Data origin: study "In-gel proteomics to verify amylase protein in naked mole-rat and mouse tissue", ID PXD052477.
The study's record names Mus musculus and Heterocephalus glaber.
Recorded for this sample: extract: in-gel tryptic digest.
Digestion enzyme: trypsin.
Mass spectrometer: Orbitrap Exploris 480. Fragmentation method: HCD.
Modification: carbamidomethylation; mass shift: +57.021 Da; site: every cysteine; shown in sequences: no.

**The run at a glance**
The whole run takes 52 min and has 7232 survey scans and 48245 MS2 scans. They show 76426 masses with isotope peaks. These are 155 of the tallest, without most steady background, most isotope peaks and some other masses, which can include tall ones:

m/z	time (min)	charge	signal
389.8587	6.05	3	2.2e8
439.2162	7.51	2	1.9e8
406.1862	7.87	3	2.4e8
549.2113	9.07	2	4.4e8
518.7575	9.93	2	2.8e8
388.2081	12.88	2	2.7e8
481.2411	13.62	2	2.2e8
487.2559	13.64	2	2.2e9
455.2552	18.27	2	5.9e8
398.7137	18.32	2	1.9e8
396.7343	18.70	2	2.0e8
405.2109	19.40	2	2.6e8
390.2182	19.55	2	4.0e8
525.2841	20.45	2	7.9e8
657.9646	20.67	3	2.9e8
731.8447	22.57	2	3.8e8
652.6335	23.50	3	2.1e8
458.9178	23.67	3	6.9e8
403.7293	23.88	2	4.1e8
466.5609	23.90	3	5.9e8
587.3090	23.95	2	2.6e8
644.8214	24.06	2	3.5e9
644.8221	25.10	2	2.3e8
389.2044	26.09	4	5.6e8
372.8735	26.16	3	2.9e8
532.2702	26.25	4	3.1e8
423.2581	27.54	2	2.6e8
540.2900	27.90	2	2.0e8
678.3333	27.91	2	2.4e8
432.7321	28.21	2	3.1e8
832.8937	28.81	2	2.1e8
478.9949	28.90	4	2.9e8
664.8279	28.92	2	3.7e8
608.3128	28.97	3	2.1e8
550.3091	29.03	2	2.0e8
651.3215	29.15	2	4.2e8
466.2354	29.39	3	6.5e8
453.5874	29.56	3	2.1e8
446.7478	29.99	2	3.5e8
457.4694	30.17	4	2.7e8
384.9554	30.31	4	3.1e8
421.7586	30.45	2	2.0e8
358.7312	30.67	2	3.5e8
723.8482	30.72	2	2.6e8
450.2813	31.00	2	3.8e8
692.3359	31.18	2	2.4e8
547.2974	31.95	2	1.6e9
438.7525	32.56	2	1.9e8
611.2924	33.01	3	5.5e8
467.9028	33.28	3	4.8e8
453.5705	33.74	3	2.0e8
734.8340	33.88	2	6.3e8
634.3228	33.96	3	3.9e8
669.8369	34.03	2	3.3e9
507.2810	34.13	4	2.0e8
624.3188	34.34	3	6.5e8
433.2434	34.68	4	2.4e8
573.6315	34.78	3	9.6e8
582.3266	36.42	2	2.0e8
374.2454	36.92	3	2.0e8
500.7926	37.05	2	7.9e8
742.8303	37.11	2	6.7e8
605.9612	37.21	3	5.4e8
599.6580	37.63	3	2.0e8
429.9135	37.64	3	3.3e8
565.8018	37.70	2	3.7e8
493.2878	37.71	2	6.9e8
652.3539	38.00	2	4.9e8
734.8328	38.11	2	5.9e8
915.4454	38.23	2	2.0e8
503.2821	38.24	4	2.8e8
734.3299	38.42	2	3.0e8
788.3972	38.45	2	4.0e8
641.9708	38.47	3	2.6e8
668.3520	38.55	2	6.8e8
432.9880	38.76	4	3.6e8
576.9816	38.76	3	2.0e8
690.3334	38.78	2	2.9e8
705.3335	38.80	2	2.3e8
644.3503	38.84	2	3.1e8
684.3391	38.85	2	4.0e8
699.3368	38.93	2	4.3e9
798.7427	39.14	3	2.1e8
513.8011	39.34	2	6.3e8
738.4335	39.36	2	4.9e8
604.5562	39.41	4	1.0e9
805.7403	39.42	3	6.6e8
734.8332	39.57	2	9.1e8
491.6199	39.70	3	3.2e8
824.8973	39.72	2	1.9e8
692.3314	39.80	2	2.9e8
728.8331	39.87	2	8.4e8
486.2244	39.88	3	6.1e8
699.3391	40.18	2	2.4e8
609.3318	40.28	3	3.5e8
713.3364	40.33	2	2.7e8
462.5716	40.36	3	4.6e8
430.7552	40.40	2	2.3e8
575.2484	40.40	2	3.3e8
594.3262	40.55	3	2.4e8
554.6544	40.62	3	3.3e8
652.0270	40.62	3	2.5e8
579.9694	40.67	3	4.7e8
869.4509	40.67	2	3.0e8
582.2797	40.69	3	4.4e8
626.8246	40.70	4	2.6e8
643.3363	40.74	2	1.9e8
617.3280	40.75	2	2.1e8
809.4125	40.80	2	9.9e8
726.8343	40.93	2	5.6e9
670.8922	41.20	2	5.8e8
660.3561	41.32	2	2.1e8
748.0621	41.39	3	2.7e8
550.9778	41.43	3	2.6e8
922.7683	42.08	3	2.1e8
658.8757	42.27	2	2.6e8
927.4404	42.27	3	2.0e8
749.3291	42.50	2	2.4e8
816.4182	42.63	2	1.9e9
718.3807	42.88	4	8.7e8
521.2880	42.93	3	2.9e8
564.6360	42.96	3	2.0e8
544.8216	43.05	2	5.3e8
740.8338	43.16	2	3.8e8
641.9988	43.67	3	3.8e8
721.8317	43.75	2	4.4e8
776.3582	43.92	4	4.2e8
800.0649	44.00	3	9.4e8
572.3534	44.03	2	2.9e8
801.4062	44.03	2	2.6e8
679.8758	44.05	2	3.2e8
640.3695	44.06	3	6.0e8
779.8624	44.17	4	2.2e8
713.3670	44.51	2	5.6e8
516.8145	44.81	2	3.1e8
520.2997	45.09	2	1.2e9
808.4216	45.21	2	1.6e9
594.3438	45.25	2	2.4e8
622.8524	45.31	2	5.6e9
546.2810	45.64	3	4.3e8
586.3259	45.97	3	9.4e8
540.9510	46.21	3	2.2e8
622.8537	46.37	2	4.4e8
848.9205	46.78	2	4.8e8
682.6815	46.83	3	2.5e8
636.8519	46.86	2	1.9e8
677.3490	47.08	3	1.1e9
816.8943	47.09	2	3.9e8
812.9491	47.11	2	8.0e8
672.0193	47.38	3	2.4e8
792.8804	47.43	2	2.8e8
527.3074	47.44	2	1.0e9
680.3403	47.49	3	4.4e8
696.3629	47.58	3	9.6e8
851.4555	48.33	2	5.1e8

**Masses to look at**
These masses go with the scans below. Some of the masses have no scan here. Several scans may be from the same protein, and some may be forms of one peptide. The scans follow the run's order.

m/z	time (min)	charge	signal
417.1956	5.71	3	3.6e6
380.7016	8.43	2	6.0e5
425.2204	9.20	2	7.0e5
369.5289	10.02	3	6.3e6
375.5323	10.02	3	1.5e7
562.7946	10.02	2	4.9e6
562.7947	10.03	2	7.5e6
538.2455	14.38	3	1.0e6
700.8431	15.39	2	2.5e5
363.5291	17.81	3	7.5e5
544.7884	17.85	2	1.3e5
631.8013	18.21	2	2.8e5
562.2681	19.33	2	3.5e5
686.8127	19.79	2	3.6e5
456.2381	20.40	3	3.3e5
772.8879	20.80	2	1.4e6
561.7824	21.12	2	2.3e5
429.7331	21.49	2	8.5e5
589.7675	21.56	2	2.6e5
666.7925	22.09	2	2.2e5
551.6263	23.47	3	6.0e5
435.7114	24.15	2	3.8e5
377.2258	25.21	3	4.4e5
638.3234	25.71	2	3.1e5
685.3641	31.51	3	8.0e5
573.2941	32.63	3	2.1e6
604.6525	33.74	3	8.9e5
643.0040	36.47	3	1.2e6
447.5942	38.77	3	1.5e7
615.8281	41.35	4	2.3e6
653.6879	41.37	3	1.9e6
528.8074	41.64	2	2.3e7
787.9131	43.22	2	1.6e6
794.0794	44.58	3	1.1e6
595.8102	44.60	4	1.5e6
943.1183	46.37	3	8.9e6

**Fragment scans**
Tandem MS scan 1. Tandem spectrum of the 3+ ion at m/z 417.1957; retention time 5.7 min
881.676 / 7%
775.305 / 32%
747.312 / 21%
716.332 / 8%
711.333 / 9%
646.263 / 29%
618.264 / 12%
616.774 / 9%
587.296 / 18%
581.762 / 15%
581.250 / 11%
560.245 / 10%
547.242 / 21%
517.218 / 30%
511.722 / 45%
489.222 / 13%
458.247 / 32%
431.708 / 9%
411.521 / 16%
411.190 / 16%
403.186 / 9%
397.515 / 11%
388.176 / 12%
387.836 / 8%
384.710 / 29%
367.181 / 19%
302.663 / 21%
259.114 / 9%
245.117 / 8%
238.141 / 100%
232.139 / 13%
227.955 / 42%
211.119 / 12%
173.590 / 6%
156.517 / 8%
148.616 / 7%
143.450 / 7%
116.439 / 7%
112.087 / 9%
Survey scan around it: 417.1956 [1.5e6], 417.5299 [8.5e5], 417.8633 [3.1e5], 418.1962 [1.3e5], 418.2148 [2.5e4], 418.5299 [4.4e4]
Fragment ions: y2 +GR 232.139, y4^2 +SR 238.141, y5^2 +E 302.663, y6^2 +E 367.181, y7^2 +E 431.708, y8^2 +C 511.722, b3 +ARC 388.176, b4 +E 517.218, b4^2 259.114, b5 +E 646.263, b6 +E 775.305, y4-NH3 458.247, y5-NH3 587.296, y6-NH3 716.332, y9-NH3^2 581.250, b2-NH3 211.119, a4 489.222, a5 618.264, a6 747.312, precursor-H2O^3 411.190, precursor-NH3^3 411.521, imm. R-NH3 112.087
Proposed peptides:
- ARCEEESRGR (confidence 99%)
Protein: Alpha-internexin (Ina, P46660, Mus musculus)

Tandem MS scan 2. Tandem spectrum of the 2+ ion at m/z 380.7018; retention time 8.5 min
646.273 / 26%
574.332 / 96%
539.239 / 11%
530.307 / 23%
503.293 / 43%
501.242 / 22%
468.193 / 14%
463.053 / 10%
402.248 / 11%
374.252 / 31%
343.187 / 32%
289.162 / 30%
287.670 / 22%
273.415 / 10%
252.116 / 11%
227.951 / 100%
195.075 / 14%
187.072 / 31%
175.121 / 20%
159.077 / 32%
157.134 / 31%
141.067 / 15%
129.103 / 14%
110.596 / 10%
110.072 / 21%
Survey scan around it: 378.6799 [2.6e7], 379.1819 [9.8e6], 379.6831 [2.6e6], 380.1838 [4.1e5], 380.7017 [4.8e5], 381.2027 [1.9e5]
Fragment ions: none made
Proposed peptides: not identified

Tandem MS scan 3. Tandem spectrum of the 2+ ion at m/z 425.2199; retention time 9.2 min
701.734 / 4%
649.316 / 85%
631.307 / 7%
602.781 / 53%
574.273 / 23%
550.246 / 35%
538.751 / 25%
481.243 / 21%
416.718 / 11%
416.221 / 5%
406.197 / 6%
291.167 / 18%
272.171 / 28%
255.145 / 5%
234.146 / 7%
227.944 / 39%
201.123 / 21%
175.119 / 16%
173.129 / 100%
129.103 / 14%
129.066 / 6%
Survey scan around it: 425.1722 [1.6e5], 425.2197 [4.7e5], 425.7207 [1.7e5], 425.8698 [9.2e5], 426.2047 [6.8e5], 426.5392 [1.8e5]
Fragment ions: y2 +SK 234.146, y3 +G 291.167, y4 +D 406.197, y6 +GS 550.246, y7 +V 649.316, b2 +TV 201.123, y1-H2O 129.103, y7-H2O 631.307, a2 173.129, precursor-H2O^2 416.221
Proposed peptides:
- TVVGSDGSK (confidence 95%)
Protein: Fibrinogen alpha chain (Fga, A0AAX6Q9Q5, Heterocephalus glaber)

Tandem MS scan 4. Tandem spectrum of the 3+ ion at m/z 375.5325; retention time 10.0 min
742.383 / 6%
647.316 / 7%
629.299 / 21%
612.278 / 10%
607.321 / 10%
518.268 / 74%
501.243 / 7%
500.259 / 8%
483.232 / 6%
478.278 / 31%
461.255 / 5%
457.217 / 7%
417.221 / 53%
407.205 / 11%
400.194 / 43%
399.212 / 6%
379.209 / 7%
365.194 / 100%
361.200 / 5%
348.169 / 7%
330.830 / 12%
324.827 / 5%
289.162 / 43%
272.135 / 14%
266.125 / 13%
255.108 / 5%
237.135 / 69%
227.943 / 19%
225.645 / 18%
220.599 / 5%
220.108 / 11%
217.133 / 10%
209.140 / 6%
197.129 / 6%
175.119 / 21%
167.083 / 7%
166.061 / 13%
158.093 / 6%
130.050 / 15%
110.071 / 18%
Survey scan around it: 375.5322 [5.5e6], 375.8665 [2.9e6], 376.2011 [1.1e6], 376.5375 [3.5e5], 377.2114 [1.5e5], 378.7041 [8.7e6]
Fragment ions: y1 +R 175.119, y2 +N 289.162, y3 +Q 417.221, y4 +T 518.268, y5 +E 647.316, b2 +VH 237.135, b3 +Q 365.194, b4 +L 478.278, b5 +E 607.321, y1-NH3 158.093, y2-NH3 272.135, y3-H2O 399.212, y3-NH3 400.194, y4-H2O 500.259, y4-NH3 501.243, y5-H2O 629.299, y6-H2O 742.383, b3-NH3 348.169, b4-NH3 461.255, a2 209.140, internal HQ 266.125, internal HQL 379.209, imm. H 110.071
Proposed peptides:
- VHQLETQNR (confidence 99%)
Protein: Alpha-internexin (Ina, P46660, Mus musculus)

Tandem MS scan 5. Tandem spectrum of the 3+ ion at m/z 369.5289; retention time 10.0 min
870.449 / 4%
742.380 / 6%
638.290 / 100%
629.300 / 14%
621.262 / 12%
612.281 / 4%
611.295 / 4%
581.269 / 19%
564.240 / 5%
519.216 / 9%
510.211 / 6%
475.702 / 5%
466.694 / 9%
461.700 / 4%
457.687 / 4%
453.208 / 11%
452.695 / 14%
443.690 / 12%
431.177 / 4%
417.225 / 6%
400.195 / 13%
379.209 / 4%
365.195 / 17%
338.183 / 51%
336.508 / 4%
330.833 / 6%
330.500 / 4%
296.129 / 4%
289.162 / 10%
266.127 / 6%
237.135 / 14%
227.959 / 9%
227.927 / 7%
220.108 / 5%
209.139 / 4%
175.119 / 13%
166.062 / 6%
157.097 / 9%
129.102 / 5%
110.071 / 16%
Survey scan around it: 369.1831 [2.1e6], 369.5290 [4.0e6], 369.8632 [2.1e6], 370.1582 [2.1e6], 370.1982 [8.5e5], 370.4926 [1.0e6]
Relative to scan 4, this peptide measures about 18.01 Da lighter. Recurring here: that scan's b2, b3, y1, y2 and y3. Shifted by that mass: that scan's y5 to 629.300.
Fragment ions: y1 +R 175.119, y2 +N 289.162, y3 +Q 417.225, y5 +ET[-18.0106] 629.300, y6 +L 742.380, y7 +Q 870.449, y8^3 +H 336.508, b2 +VH 237.135, b3 +Q 365.195, y3-NH3 400.195, y5-H2O 611.295, y5-NH3 612.281, a2 209.139, internal HQL 379.209, imm. H 110.071
Proposed peptides:
- VHQLET[-18.0106]QNR (confidence 60%)
- VHQLE[-18.0106]TQNR (confidence 30%)
Protein: Alpha-internexin (Ina, P46660, Mus musculus)

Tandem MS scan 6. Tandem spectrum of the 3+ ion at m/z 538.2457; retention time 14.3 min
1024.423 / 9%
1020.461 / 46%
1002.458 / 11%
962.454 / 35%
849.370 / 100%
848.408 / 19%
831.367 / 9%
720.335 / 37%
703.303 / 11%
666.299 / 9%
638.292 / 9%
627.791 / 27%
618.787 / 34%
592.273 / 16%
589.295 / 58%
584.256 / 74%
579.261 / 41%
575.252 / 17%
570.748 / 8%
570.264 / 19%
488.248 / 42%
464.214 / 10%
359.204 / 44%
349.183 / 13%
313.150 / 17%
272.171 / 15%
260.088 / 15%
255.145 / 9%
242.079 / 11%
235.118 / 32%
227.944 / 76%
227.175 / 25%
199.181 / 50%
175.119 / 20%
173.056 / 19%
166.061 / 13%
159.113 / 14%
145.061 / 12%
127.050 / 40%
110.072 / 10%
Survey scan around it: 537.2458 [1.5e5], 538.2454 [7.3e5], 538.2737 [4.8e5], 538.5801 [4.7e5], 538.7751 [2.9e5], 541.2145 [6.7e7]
Fragment ions: y1 +R 175.119, y2 +P 272.171, y3 +S 359.204, y4 +E 488.248, y5 +T 589.295, y10 1020.461, y11^2 +H 579.261, y12^2 +P 627.791, b2 +GD 173.056, b3 +S 260.088, y2-NH3 255.145, y10-H2O 1002.458, y11-H2O^2 570.264, y11-NH3^2 570.748, y12-H2O^2 618.787, b3-H2O 242.079, a2 145.061, internal PH 235.118, imm. H 110.072
Proposed peptides:
- GDSVPHGTGSETESPR (confidence 99%)
Protein: Fibrinogen alpha chain (Fga, A0AAX6Q9Q5, Heterocephalus glaber)

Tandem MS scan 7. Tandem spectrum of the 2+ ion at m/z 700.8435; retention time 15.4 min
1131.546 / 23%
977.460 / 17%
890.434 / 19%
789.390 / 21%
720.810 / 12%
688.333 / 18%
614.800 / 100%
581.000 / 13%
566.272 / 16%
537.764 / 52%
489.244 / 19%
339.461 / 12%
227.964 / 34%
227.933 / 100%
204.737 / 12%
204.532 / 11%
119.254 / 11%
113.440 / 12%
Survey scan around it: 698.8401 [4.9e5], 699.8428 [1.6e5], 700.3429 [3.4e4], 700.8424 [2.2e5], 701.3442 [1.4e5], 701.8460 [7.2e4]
Fragment ions: y5 489.244, y7 +QA 688.333, y8 +T 789.390, y9 +T 890.434, y10 +S 977.460, y11^2 +P 537.764, y12 +G 1131.546, y12^2 566.272, y13^2 +P 614.800
Proposed peptides:
- TAPGPSTTQAGDAAR (confidence 99%)
Protein: Synaptogyrin (SYNGR3, A0A0P6IZ20, Heterocephalus glaber)

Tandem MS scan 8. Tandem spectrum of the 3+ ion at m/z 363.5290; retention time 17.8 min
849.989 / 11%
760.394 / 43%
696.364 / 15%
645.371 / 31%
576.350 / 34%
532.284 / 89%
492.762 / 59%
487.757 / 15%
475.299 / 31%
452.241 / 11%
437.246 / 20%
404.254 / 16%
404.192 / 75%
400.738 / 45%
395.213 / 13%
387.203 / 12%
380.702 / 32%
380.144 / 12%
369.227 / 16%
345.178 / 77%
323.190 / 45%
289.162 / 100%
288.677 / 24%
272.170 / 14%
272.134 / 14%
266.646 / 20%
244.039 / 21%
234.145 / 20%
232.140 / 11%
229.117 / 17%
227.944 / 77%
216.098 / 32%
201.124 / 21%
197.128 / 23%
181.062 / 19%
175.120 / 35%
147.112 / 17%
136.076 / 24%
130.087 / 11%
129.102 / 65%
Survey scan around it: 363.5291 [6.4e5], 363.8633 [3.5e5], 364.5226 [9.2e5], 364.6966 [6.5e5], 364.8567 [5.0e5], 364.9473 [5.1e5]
Fragment ions: y1 +R 175.120, y2 +N 289.162, y3 +D 404.192, y4 +K 532.284, y4^2 266.646, y5 +L 645.371, y5^2 323.190, y6 +D 760.394, y6^2 380.702, y7^2 +L 437.246, b2 +SQ 216.098, y2-NH3 272.134, y8-NH3^2 492.762, internal LD-CO 201.124, internal LD 229.117
Proposed peptides:
- SQLDLKDNR (confidence 99%)
Protein: Kazrin (Kazn, Q69ZS8, Mus musculus)

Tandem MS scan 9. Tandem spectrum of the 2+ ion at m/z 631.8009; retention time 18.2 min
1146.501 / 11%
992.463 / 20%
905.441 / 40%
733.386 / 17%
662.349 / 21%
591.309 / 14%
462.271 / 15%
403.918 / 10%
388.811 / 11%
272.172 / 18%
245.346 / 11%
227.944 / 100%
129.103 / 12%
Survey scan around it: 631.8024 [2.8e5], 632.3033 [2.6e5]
Fragment ions: y4 462.271, y5 +E 591.309, y6 +A 662.349, y7 +A 733.386, y9 +GD 905.441, y10 +S 992.463, y12-NH3 1146.501, a2 129.103
Proposed peptides:
- VGNSGDAAELSSR (confidence 99%)
Protein: Leucine zipper protein 1 (Luzp1, A0AAX6TAU0, Heterocephalus glaber)

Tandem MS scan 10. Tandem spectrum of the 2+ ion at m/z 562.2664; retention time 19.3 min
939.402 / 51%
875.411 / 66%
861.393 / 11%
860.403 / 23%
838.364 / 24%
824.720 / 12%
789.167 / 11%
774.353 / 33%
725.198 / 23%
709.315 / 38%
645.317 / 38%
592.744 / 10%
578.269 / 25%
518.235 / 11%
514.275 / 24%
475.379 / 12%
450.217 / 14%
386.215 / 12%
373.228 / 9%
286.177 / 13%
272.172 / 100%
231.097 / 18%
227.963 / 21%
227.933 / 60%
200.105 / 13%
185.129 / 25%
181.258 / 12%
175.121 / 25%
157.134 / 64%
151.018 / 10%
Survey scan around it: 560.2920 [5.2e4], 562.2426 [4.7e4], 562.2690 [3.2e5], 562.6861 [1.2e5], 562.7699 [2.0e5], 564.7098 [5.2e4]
Fragment ions: y1 +R 175.121, y3 +QM[+15.9949] 450.217, y4 +Q 578.269, y5 +M 709.315, y6 +E 838.364, y7 +T 939.402, b2 +AL 185.129, b3 +T 286.177, y3-CH4SO 386.215, y4-CH4SO 514.275, y5-CH4SO 645.317, y7-CH4SO 875.411, y8-NH3^2 518.235, a2 157.134
Proposed peptides:
- ALTEMQQM[+15.9949]R (confidence 98%)
Protein: Fibrinogen alpha chain (Fga, A0AAX6Q9Q5, Heterocephalus glaber)

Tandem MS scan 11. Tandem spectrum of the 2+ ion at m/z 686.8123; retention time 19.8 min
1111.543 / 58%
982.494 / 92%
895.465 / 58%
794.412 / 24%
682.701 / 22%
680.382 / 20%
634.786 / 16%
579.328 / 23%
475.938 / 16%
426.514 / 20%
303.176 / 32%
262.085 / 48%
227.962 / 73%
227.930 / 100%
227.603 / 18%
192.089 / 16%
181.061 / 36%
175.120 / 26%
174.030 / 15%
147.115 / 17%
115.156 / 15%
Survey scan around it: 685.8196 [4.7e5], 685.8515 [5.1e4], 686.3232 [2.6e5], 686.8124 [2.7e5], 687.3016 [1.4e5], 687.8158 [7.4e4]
Fragment ions: y1 +R 175.120, y2 +Q 303.176, y4 +YI 579.328, y5 +T 680.382, y6 +N 794.412, y7 +T 895.465, y8 +S 982.494, y9 +E 1111.543, b2 +NM[+15.9949] 262.085
Proposed peptides:
- NM[+15.9949]ESTNTYIQR (confidence 99%)
Protein: Leucine zipper protein 1 (Luzp1, A0AAX6TAU0, Heterocephalus glaber)

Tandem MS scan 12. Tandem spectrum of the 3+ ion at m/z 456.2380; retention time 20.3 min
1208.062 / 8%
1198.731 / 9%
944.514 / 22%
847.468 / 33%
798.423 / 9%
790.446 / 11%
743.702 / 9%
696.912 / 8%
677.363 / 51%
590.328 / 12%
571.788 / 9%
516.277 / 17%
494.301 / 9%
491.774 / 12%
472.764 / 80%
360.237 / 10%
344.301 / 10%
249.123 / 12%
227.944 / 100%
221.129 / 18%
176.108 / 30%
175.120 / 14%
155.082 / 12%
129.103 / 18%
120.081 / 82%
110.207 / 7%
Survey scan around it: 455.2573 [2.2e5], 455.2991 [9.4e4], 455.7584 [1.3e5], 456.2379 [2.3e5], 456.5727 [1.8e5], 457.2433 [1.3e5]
Fragment ions: y1 +R 175.120, y3 +GK 360.237, y5 +TE 590.328, y6 +S 677.363, y7 +L 790.446, y8 +G 847.468, y9 +P 944.514, y9^2 472.764, y10^2 +S 516.277, b2 +FT 249.123, a2 221.129, internal PG 155.082, imm. F 120.081
Proposed peptides:
- FTSSPGLSTEGKR (confidence 99%)
Protein: Peripheral plasma membrane protein CASK (Cask, A0AAX6PEG4, Heterocephalus glaber)

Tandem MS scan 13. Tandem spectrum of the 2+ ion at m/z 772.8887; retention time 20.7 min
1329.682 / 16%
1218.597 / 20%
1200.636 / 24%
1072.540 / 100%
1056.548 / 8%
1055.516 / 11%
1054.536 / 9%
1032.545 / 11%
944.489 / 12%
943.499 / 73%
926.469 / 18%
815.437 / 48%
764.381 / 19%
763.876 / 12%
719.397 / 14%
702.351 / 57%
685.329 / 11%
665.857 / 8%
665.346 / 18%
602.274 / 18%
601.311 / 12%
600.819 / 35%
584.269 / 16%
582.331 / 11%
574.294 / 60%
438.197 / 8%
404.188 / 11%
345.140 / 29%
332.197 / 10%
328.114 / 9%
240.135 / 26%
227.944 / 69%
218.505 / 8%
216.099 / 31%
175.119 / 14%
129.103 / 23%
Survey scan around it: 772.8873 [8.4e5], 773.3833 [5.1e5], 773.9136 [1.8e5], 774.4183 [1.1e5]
Fragment ions: y1 +R 175.119, y3 +ND 404.188, y5 +GL 574.294, y6 +Q 702.351, y7 +L 815.437, y8 +Q 943.499, y9 +E 1072.540, y10 +K 1200.636, y10^2 600.819, y11 +E 1329.682, y11^2 665.346, b2 +TN 216.099, b3 +E 345.140, b5 +KE 602.274, y6-NH3 685.329, y8-NH3 926.469, y9-H2O 1054.536, y9-NH3 1055.516, b3-NH3 328.114, b5-H2O 584.269, precursor-H2O^2 763.876, precursor-NH3^2 764.381
Proposed peptides:
- TNEKEQLQGLNDR (confidence 99%)
Protein: Alpha-internexin (Ina, P46660, Mus musculus)

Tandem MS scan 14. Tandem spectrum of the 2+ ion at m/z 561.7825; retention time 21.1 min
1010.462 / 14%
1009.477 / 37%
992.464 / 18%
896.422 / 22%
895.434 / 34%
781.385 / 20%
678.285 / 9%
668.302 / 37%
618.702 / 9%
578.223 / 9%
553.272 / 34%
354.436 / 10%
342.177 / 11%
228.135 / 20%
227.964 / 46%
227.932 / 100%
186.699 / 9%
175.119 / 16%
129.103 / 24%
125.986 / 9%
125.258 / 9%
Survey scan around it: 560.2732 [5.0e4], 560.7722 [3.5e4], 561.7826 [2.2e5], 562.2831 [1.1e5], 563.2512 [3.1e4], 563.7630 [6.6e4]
Fragment ions: y1 +R 175.119, y4 +NTY 553.272, y5 +D 668.302, y6 +I 781.385, y7 +N 895.434, y8 +N 1009.477, b2 +IN 228.135, b3 +N 342.177
Proposed peptides:
- INNIDNTYR (confidence 99%)
Protein: tRNA (guanine(37)-N1)-methyltransferase (Trmt5, A0AAX6NV35, Heterocephalus glaber)

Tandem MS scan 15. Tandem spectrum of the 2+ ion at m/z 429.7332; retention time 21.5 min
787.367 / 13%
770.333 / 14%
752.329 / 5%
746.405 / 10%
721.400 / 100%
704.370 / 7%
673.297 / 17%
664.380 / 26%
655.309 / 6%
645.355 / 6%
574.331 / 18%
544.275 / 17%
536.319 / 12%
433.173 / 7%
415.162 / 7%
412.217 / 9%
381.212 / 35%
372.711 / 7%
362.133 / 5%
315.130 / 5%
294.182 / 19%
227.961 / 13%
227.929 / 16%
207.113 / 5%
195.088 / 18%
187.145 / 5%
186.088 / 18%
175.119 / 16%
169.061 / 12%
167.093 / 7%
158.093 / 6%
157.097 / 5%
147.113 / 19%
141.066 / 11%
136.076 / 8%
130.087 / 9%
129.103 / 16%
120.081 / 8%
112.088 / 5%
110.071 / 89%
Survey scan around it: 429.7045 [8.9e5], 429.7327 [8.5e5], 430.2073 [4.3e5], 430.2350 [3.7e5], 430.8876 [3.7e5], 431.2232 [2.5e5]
Fragment ions: y1 +R 175.119, y4 +FTL 536.319, y5 +Q 664.380, y6 +G 721.400, b2 +HG 195.088, y1-NH3 158.093, y6-NH3 704.370, a2 167.093, internal GQ 186.088, imm. H 110.071, imm. R-NH3 112.088, imm. F 120.081
Proposed peptides:
- HGQFTLR (confidence 80%)
Protein: Signal recognition particle subunit SRP54 (Srp54, P14576, Mus musculus), if the peptide is right

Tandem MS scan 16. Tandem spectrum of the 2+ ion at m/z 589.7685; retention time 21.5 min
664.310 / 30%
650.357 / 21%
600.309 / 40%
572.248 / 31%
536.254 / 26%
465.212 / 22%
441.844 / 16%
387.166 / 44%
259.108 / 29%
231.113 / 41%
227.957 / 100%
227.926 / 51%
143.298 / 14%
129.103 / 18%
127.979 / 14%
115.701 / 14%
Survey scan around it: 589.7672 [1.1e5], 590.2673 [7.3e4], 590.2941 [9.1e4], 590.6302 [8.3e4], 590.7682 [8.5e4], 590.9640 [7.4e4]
Fragment ions: y4 465.212, y5 +A 536.254, y7 +GA 664.310, b2 +[-17.0265]-QF 259.108, b3 +Q 387.166, b5 +QG 572.248, y1-H2O 129.103, y7-CH4SO 600.309, a2 231.113
Proposed peptides:
- [-17.0265]-QFQQGAAGNM[+15.9949]K (confidence 99%)
Protein: Signal recognition particle subunit SRP54 (Srp54, P14576, Mus musculus)

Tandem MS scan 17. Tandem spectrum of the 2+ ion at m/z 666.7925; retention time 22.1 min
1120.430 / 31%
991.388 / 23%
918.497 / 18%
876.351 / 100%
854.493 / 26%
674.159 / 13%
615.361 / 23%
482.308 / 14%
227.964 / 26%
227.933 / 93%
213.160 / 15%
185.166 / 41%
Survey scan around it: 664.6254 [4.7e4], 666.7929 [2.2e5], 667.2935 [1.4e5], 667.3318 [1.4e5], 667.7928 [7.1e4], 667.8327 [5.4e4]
Fragment ions: y7 876.351, y8 +D 991.388, y9 +E 1120.430, b2 +VI 213.160, a2 185.166
Proposed peptides:
- VIEDPEDAECR (confidence 90%)
Protein: tRNA (guanine(37)-N1)-methyltransferase (Trmt5, A0AAX6NV35, Heterocephalus glaber)

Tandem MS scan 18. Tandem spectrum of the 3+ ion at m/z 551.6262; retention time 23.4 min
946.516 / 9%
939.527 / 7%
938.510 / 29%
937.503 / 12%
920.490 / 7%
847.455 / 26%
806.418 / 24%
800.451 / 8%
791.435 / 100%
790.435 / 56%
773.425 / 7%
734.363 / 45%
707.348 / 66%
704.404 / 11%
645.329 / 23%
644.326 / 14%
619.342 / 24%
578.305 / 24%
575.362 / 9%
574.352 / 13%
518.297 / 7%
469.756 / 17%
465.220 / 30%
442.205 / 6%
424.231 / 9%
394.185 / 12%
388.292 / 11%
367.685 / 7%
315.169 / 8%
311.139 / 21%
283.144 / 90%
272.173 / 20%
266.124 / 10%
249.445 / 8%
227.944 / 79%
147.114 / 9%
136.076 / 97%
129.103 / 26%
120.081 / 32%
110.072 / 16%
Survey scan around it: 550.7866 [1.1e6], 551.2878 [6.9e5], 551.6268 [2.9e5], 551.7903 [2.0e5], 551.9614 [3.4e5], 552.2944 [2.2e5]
Fragment ions: y1 +K 147.114, y4 +NKE 518.297, y5 +T 619.342, y6 +D 734.363, y6^2 367.685, y7 +I 847.455, y7^2 424.231, y8 +V 946.516, b2 +HQ 266.124, b3 +Q 394.185, b4 +A 465.220, b5 +L 578.305, b6 +E 707.348, b7 +V 806.418, y1-H2O 129.103, imm. H 110.072
Proposed peptides:
- HQQALEVIDTNKEK (confidence 99%)
Protein: Secernin-3 isoform X1 (Scrn3, A0AAX6PRK6, Heterocephalus glaber)

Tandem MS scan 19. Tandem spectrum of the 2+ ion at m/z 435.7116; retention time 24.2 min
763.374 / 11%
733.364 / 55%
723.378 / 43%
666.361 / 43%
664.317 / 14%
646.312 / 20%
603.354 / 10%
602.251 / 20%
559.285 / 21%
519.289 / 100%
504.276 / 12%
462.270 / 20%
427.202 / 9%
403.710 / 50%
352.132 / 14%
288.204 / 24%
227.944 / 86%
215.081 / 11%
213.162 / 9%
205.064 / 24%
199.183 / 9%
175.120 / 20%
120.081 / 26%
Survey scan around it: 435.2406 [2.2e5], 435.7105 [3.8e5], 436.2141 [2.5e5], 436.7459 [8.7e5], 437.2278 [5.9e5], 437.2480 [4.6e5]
Fragment ions: y1 +R 175.120, y4 +SIS 462.270, y5 +G 519.289, y6 +F 666.361, y7 +G 723.378, b2 +M[+15.9949]G 205.064, b3 +F 352.132, precursor-CH4SO^2 403.710, precursor-NH3^2 427.202, imm. F 120.081
Proposed peptides:
- M[+15.9949]GFGSISR (confidence 99%)
Protein: Kazrin (Kazn, Q69ZS8, Mus musculus)

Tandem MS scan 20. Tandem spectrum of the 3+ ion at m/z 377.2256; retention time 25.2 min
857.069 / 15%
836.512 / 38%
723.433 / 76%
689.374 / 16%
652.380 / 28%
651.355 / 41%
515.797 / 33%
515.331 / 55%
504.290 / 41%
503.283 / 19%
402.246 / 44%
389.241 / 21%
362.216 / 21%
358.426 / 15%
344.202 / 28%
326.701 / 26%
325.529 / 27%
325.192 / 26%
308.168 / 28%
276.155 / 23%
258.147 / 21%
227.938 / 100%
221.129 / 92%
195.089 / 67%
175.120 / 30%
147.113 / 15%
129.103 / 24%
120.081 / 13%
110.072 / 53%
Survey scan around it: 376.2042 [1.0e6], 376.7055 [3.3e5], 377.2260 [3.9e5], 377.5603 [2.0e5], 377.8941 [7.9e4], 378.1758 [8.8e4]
Fragment ions: y1 +R 175.120, y3 +NL 402.246, y4 +L 515.331, y5 +H 652.380, y5^2 326.701, y6 +A 723.433, y6^2 362.216, y7 +I 836.512, y8^3 +H 325.192, y9^2 +G 515.797, y9^3 344.202, b6^2 308.168, a2 129.103, internal GH 195.089, imm. H 110.072, y8^3+i 325.529
Proposed peptides:
- VGHIAHLNLR (confidence 99%)
Protein: tRNA (guanine(37)-N1)-methyltransferase (Trmt5, A0AAX6NV35, Heterocephalus glaber)

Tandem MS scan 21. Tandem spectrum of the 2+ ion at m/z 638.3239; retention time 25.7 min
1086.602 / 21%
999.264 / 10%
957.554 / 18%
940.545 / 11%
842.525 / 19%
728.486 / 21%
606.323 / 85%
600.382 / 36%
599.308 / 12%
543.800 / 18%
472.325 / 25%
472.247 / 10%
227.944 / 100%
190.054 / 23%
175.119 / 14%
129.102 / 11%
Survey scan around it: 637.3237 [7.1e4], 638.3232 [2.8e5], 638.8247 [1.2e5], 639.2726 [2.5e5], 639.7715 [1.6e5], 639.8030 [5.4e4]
Fragment ions: y1 +R 175.119, y4 +LAL 472.325, y5 +Q 600.382, y6 +K 728.486, y7 +N 842.525, y8 +D 957.554, y9 +E 1086.602, y9^2 543.800, b1 +[+42.0106]-M[+15.9949] 190.054, precursor-CH4SO^2 606.323
Proposed peptides:
- [+42.0106]-M[+15.9949]EDNKQLALR (confidence 99%)
Protein: Kazrin (Kazn, Q69ZS8, Mus musculus)

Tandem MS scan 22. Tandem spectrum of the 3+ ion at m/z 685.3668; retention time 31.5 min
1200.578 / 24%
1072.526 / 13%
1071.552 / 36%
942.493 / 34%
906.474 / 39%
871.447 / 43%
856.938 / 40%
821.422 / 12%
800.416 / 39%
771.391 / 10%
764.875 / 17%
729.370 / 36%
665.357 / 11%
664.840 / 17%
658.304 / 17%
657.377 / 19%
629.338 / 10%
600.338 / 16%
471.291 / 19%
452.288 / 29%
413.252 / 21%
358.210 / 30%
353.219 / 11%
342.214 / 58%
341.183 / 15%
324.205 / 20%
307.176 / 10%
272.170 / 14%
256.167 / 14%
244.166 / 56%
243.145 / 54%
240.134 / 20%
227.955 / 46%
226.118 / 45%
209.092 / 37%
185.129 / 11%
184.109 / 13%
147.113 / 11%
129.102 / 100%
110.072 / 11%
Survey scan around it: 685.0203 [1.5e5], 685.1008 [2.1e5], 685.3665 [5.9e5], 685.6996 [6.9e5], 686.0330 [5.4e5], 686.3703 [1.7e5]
Fragment ions: y1 +K 147.113, y2 +P 244.166, y3 +N 358.210, y4 +L 471.291, y5 +E 600.338, y7 +AE 800.416, y8 +A 871.447, y9 +A 942.493, y11 +EE 1200.578, y12^2 +K 664.840, y14^2 +AE 764.875, y15^2 +I 821.422, y16^2 +A 856.938, y17^2 +V 906.474, b2 +NK 243.145, b3 +V 342.214, b4 +A 413.252, y1-H2O 129.102, y3-NH3 341.183, b2-NH3 226.118, b3-H2O 324.205, internal AI 185.129, internal AIA 256.167
Proposed peptides:
- NKVAIAEKEEAAAEELNPK (confidence 99%)
Protein: Nucleosome assembly protein 1-like 4 isoform X1 (Nap1l4, A0AAX6PH65, Heterocephalus glaber)

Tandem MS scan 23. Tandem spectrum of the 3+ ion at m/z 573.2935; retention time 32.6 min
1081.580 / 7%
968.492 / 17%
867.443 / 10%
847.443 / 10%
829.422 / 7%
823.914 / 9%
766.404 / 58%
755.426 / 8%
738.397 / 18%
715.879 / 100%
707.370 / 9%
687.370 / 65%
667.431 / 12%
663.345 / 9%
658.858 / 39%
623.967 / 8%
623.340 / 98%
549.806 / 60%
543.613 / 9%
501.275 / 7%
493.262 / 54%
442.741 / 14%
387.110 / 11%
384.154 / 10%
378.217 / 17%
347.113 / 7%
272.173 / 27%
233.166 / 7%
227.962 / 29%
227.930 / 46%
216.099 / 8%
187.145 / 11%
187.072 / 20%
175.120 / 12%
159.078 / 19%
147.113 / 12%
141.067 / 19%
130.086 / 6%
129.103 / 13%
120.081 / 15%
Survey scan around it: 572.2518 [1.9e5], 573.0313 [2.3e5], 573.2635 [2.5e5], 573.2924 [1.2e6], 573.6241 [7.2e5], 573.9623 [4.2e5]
Fragment ions: y1 +R 175.120, y2 +P 272.173, y8 755.426, y8^2 378.217, y9^2 +E 442.741, y10^2 +T 493.262, y11^2 +L 549.806, y12^2 +F 623.340, y13^2 +A 658.858, y14^2 +G 687.370, y15^2 +G 715.879, y16^2 +T 766.404, y17^2 +D 823.914, b2 +AD 187.072, y8-NH3 738.397, y9-NH3 867.443, y10-NH3 968.492, y11-NH3 1081.580, y15-NH3^2 707.370, b5-H2O 384.154, a2 159.078, internal TGG 216.099, imm. F 120.081
Proposed peptides:
- ADTGGAFLTEGGGVRGPR (confidence 99%)
Protein: Fibrinogen alpha chain (Fga, A0AAX6Q9Q5, Heterocephalus glaber)

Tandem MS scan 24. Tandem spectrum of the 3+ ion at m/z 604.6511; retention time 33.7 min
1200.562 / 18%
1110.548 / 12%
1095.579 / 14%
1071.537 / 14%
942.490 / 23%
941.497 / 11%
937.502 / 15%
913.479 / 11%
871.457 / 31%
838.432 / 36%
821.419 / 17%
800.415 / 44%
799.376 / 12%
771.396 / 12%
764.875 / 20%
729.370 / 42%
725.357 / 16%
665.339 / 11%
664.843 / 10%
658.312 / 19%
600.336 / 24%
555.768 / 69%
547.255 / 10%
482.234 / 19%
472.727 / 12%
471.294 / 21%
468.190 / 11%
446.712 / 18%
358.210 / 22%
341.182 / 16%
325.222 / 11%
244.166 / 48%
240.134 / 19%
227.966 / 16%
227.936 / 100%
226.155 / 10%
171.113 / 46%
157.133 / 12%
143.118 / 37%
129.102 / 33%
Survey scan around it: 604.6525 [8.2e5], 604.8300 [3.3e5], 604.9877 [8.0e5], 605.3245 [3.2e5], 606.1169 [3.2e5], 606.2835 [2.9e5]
Against scan 22, this peptide measures about 242.15 Da lighter. The peaks in common include scan 22's y4, y5, y7, y8, y9, y12^2, y14^2 and y15^2.
Fragment ions: y2 +PK 244.166, y3 +N 358.210, y4 +L 471.294, y5 +E 600.336, y7 +AE 800.415, y8 +A 871.457, y9 +A 942.490, y10 +E 1071.537, y12^2 +KE 664.843, y14^2 +AE 764.875, y15^2 +I 821.419, b2 +VA 171.113, b9 941.497, y1-H2O 129.102, y2-H2O 226.155, y3-NH3 341.182, a2 143.118, y12^2+i 665.339
Proposed peptides:
- VAIAEKEEAAAEELNPK (confidence 99%)
Protein: Nucleosome assembly protein 1-like 4 isoform X1 (Nap1l4, A0AAX6PH65, Heterocephalus glaber)

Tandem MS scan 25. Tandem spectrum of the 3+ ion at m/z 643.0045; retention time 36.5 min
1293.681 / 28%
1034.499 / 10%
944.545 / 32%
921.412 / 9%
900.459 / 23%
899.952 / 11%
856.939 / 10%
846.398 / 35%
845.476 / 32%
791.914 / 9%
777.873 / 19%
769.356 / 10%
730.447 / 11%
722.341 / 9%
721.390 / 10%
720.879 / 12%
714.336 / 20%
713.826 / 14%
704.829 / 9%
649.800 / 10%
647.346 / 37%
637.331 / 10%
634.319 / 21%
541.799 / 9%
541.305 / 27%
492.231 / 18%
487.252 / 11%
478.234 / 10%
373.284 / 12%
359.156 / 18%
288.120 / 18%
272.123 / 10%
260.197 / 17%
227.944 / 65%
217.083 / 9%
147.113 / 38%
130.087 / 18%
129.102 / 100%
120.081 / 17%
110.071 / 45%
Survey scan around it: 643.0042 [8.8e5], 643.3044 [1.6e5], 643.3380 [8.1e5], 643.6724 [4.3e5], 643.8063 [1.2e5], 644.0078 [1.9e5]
Fragment ions: y1 +K 147.113, y2 +I 260.197, y3 +L 373.284, y6 +TQQ 730.447, y7 +D 845.476, y8 +V 944.545, y9^2 +H 541.305, y11 +PD 1293.681, y11^2 647.346, y12^2 +F 720.879, y14^2 +AA 791.914, y16^2 +SE 899.952, b5 487.252, b6 +F 634.319, b8 +PD 846.398, b9^2 +H 492.231, b12^2 +VDT 649.800, b13^2 +Q 713.826, b14^2 +Q 777.873, y1-H2O 129.102, y1-NH3 130.087, b7-NH3 714.336, b13-H2O^2 704.829, b14-NH3^2 769.356, precursor-NH3^3 637.331, internal SE 217.083, internal EAA 272.123, internal SEA 288.120, internal SEAA 359.156, imm. H 110.071, imm. F 120.081, y16^2+i 900.459
Proposed peptides:
- KSEAAFPDHVDTQQLIK (confidence 99%)
Protein: Tetratricopeptide repeat protein 8 (Ttc8, A0A0A7HRU7, Heterocephalus glaber)

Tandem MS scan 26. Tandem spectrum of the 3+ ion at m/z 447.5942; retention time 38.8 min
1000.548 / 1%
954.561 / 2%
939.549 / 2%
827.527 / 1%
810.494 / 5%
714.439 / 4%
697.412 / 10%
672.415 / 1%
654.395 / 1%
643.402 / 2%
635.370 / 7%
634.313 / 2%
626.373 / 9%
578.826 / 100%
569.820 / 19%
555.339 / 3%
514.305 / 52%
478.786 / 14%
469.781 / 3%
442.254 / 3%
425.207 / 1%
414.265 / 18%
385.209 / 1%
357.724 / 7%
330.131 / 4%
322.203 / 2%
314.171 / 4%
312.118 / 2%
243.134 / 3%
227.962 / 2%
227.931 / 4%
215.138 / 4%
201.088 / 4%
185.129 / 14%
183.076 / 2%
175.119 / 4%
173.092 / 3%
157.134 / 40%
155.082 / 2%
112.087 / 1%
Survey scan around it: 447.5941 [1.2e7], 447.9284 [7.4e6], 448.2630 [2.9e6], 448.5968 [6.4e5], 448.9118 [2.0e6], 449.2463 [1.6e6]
Fragment ions: y1 +R 175.119, y5 643.402, y5^2 322.203, y6 +A 714.439, y6^2 357.724, y7 +L 827.527, y7^2 414.265, y8^2 +E 478.786, y9^2 +A 514.305, y10^2 +E 578.826, y11^2 +L 635.370, b2 +AL 185.129, b3 +E 314.171, b4 +A 385.209, y3-NH3 442.254, y4-NH3 555.339, y5-NH3 626.373, y6-NH3 697.412, y7-NH3 810.494, y8-H2O^2 469.781, y10-H2O^2 569.820, a2 157.134, internal EA-CO 173.092, internal EA-H2O 183.076, internal EA 201.088, internal LE-CO 215.138, internal LE 243.134, internal EAE-H2O 312.118, internal EAE 330.131, imm. R-NH3 112.087
Proposed peptides:
- ALEAELAALRQR (confidence 99%)
Protein: Alpha-internexin (Ina, P46660, Mus musculus)

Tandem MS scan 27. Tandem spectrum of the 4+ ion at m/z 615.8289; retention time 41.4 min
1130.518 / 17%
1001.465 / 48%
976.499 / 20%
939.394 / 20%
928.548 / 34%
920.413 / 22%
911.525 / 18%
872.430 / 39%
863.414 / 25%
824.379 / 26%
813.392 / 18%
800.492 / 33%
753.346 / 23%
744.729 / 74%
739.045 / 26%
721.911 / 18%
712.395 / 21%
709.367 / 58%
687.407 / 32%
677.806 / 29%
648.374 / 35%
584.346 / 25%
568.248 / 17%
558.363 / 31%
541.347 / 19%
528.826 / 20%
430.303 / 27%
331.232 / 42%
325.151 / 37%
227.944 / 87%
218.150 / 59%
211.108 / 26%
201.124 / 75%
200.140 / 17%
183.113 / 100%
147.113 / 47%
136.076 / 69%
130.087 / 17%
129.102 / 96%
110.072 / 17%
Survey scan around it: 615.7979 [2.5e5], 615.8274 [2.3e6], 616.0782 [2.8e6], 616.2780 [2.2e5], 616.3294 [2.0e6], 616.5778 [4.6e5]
Fragment ions: y1 +K 147.113, y2 +A 218.150, y3 +I 331.232, y4 +V 430.303, y5 +Q 558.363, y6 +E 687.407, y7 +L 800.492, y8 +Q 928.548, y9^2 +K 528.826, y18^3 744.729, y1-H2O 129.102, y1-NH3 130.087, y2-H2O 200.140, y8-NH3 911.525, y10-NH3^2 584.346, y11-NH3^2 648.374, y12-H2O^2 712.395, b2-H2O 211.108, b3-H2O 325.151, b6-H2O 709.367, b7-H2O 872.430, b8-H2O 1001.465, b9-H2O 1130.518, a2 201.124, imm. Y 136.076
Proposed peptides:
- EVNLRDYEEQQKQLEQVIAK (confidence 90%)
Protein: Fibrinogen alpha chain (Fga, A0AAX6Q9Q5, Heterocephalus glaber)

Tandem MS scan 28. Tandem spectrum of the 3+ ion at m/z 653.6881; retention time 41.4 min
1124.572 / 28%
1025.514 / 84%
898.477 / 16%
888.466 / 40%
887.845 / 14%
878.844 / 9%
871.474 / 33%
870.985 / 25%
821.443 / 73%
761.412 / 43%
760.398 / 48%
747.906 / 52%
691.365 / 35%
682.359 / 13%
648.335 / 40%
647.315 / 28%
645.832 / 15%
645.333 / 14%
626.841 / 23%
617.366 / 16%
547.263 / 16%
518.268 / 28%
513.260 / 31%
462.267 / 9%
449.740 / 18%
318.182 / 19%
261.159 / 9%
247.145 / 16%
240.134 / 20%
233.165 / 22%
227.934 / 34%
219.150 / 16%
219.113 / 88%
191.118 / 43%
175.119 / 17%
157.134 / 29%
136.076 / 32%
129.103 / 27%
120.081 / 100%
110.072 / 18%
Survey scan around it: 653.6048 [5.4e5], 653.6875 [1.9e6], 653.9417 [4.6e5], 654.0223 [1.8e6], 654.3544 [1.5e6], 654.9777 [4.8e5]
Against scan 4, this peptide measures about 834.47 Da heavier. Recurring here: that scan's y1, y4 and y5.
Fragment ions: y1 +R 175.119, y4 +TQN 518.268, y5 +E 647.315, y6 +L 760.398, y8 +HQ 1025.514, y8^2 513.260, y9 +V 1124.572, y10^2 +K 626.841, y11^2 +E 691.365, y12^2 +I 747.906, y13^2 +F 821.443, y14^2 +V 870.985, b2 +FA 219.113, b3 +V 318.182, y11-H2O^2 682.359, a2 191.118, internal VF-CO 219.150, internal FI-CO 233.165, internal VF 247.145, internal FI 261.159, imm. H 110.072, imm. F 120.081
Proposed peptides:
- FAVFIEKVHQLETQNR (confidence 99%)
Protein: Alpha-internexin (Ina, P46660, Mus musculus)

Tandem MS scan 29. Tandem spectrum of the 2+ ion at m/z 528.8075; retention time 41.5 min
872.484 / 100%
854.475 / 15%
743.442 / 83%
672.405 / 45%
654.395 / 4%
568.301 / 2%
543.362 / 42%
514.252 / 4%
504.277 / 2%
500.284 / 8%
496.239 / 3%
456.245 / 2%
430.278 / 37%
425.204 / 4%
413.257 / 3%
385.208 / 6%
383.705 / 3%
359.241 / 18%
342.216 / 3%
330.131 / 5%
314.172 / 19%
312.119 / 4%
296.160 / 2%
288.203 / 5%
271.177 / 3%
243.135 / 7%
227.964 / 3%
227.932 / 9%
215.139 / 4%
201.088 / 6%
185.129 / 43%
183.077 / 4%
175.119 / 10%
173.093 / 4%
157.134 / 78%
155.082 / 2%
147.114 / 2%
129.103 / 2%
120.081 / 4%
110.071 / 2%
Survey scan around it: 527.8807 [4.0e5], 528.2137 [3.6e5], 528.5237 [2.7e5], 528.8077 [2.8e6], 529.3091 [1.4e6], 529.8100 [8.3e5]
Against scan 26, the neutral mass is about 284.16 Da lighter. Recurring here: that scan's b2, b3, b4 and y1. Shifted by that mass: scan 26's y5 to 359.241 (y3 here), y6 to 430.278 (y4 here), y7 to 543.362 (y5 here).
Fragment ions: y1 +R 175.119, y2 +L 288.203, y3 +A 359.241, y4 +A 430.278, y5 +L 543.362, y6 +E 672.405, y7 +A 743.442, y8 +E 872.484, b2 +AL 185.129, b3 +E 314.172, b4 +A 385.208, b5 +E 514.252, y2-NH3 271.177, y3-NH3 342.216, y6-H2O 654.395, y8-H2O 854.475, b3-H2O 296.160, b5-H2O 496.239, a2 157.134, internal EA-CO 173.093, internal EA-H2O 183.077, internal EA 201.088, internal LE-CO 215.139, internal LE 243.135, internal EAE-H2O 312.119, internal EAE 330.131
Proposed peptides:
- ALEAELAALR (confidence 99%)
Protein: Alpha-internexin (Ina, P46660, Mus musculus)

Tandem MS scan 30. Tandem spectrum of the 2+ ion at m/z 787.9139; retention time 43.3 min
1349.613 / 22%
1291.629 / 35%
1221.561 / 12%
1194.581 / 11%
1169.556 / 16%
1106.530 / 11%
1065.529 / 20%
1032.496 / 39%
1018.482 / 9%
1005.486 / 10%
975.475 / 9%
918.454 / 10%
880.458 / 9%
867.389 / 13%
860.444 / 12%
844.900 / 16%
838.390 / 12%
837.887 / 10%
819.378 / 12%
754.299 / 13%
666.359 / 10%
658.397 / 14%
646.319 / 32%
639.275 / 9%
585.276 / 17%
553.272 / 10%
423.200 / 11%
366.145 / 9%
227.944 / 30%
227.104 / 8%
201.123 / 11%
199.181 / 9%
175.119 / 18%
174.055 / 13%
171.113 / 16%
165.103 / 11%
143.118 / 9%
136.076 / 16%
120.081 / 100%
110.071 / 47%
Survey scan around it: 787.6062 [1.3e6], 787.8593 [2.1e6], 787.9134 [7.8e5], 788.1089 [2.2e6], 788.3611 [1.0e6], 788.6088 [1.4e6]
Fragment ions: y1 +R 175.119, y5 553.272, y6 +I 666.359, y8 +DV 880.458, y10 +GQ 1065.529, y11 +E 1194.581, y12 +P 1291.629, y12^2 646.319, b2 +AV 171.113, a2 143.118, imm. F 120.081
Proposed peptides:
- AVLPEGQDVISGFSR (confidence 99%)
Protein: tRNA (guanine(37)-N1)-methyltransferase (Trmt5, A0AAX6NV35, Heterocephalus glaber)
Likely also present: ILGADTSVDLEETGR/2 at m/z 788.40, with y8 918.454, y9 1005.486, y10 1106.530, y11 1221.561, y13 1349.613

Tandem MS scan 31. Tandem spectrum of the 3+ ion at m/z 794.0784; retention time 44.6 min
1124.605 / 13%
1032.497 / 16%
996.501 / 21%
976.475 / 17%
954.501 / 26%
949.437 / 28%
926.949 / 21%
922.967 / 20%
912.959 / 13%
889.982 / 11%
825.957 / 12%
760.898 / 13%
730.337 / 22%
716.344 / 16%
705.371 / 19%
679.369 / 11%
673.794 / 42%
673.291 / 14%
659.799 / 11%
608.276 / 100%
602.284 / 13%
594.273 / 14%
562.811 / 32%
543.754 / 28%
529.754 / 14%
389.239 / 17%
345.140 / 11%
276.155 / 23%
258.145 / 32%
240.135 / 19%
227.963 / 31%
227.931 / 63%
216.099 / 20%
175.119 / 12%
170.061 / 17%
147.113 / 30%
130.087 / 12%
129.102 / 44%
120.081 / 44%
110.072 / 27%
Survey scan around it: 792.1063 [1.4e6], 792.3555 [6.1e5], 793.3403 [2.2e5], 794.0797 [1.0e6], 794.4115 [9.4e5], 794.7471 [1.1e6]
Against scan 13, this peptide measures about 835.45 Da heavier. Recurring here: that scan's b2, b3 and b5.
Fragment ions: y1 +K 147.113, y2 +E 276.155, y3 +I 389.239, y9 1124.605, y9^2 562.811, y12^2 +GLN[+0.9840] 705.371, y14^2 +LQ 825.957, y15^2 +Q 889.982, y16^2 +E 954.501, y17^3 +K 679.369, b2 +TN 216.099, b3 +E 345.140, b5 +KE 602.284, b6 +Q 730.337, b16^2 922.967, b17^2 +F 996.501, y1-H2O 129.102, y1-NH3 130.087, y2-H2O 258.145, y13-NH3^2 760.898, imm. F 120.081
Proposed peptides:
- TNEKEQLQGLN[+0.9840]DRFAVFIEK (confidence 98%)
Protein: Alpha-internexin (Ina, P46660, Mus musculus)

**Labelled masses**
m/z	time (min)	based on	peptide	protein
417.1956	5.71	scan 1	ARCEEESRGR	Ina
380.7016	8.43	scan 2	unknown	-
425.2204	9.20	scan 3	TVVGSDGSK	Fga
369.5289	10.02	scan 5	VHQLET[-18.0106]QNR (site uncertain)	Ina
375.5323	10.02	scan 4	VHQLETQNR	Ina
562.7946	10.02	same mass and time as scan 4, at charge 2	VHQLETQNR	Ina
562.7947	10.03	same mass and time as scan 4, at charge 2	VHQLETQNR	Ina
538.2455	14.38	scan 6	GDSVPHGTGSETESPR	Fga
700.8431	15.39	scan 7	TAPGPSTTQAGDAAR	SYNGR3
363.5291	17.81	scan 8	SQLDLKDNR	Kazn
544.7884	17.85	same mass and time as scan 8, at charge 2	SQLDLKDNR	Kazn
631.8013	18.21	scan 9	VGNSGDAAELSSR	Luzp1
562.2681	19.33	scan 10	ALTEMQQM[+15.9949]R	Fga
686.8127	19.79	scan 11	NM[+15.9949]ESTNTYIQR	Luzp1
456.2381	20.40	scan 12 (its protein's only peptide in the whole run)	FTSSPGLSTEGKR	Cask (rests on one peptide)
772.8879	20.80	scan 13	TNEKEQLQGLNDR	Ina
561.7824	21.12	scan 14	INNIDNTYR	Trmt5
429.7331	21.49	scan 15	HGQFTLR (uncertain)	Srp54, if the peptide is right
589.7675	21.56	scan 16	[-17.0265]-QFQQGAAGNM[+15.9949]K	Srp54
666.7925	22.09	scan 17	VIEDPEDAECR	Trmt5
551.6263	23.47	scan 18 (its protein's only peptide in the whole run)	HQQALEVIDTNKEK	Scrn3 (rests on one peptide)
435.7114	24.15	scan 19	M[+15.9949]GFGSISR	Kazn
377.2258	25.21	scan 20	VGHIAHLNLR	Trmt5
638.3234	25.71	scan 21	[+42.0106]-M[+15.9949]EDNKQLALR	Kazn
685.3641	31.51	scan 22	NKVAIAEKEEAAAEELNPK	Nap1l4
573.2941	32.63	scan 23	ADTGGAFLTEGGGVRGPR	Fga
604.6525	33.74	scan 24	VAIAEKEEAAAEELNPK	Nap1l4
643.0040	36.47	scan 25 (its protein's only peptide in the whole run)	KSEAAFPDHVDTQQLIK	Ttc8 (rests on one peptide)
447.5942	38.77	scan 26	ALEAELAALRQR	Ina
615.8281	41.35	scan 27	EVNLRDYEEQQKQLEQVIAK	Fga
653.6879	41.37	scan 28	FAVFIEKVHQLETQNR	Ina
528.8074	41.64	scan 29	ALEAELAALR	Ina
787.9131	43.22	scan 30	AVLPEGQDVISGFSR	Trmt5
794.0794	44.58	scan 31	TNEKEQLQGLN[+0.9840]DRFAVFIEK	Ina
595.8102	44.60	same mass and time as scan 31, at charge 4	TNEKEQLQGLN[+0.9840]DRFAVFIEK	Ina
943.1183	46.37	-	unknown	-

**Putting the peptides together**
- Scans 1, 4, 5, 13, 26, 28, 29 and 31: 7 peptides of Alpha-internexin (Ina, P46660, Mus musculus). These scans cover residues 92-132 and 180-189 of its 501 residues.
- Scans 3, 6, 10, 23 and 27: 5 peptides of Fibrinogen alpha chain (Fga, A0AAX6Q9Q5, Heterocephalus glaber). These scans cover residues 20-37, 189-208, 248-256, 270-285 and 414-422 of its 816 residues.
- Scans 8, 19 and 21: 3 peptides of Kazrin (Kazn, Q69ZS8, Mus musculus). These scans cover residues 2-11, 229-237 and 387-394 of its 779 residues.
- Scans 9 and 11: 2 peptides of Leucine zipper protein 1 (Luzp1, A0AAX6TAU0, Heterocephalus glaber). These scans cover residues 943-953 and 976-988 of its 1072 residues.
- Scans 14, 17, 20 and 30: 4 peptides of tRNA (guanine(37)-N1)-methyltransferase (Trmt5, A0AAX6NV35, Heterocephalus glaber). These scans cover residues 123-133, 185-209 and 237-245 of its 506 residues.
- Scans 22 and 24: 2 peptides of Nucleosome assembly protein 1-like 4 isoform X1 (Nap1l4, A0AAX6PH65, Heterocephalus glaber). These scans cover residues 156-174 of its 403 residues.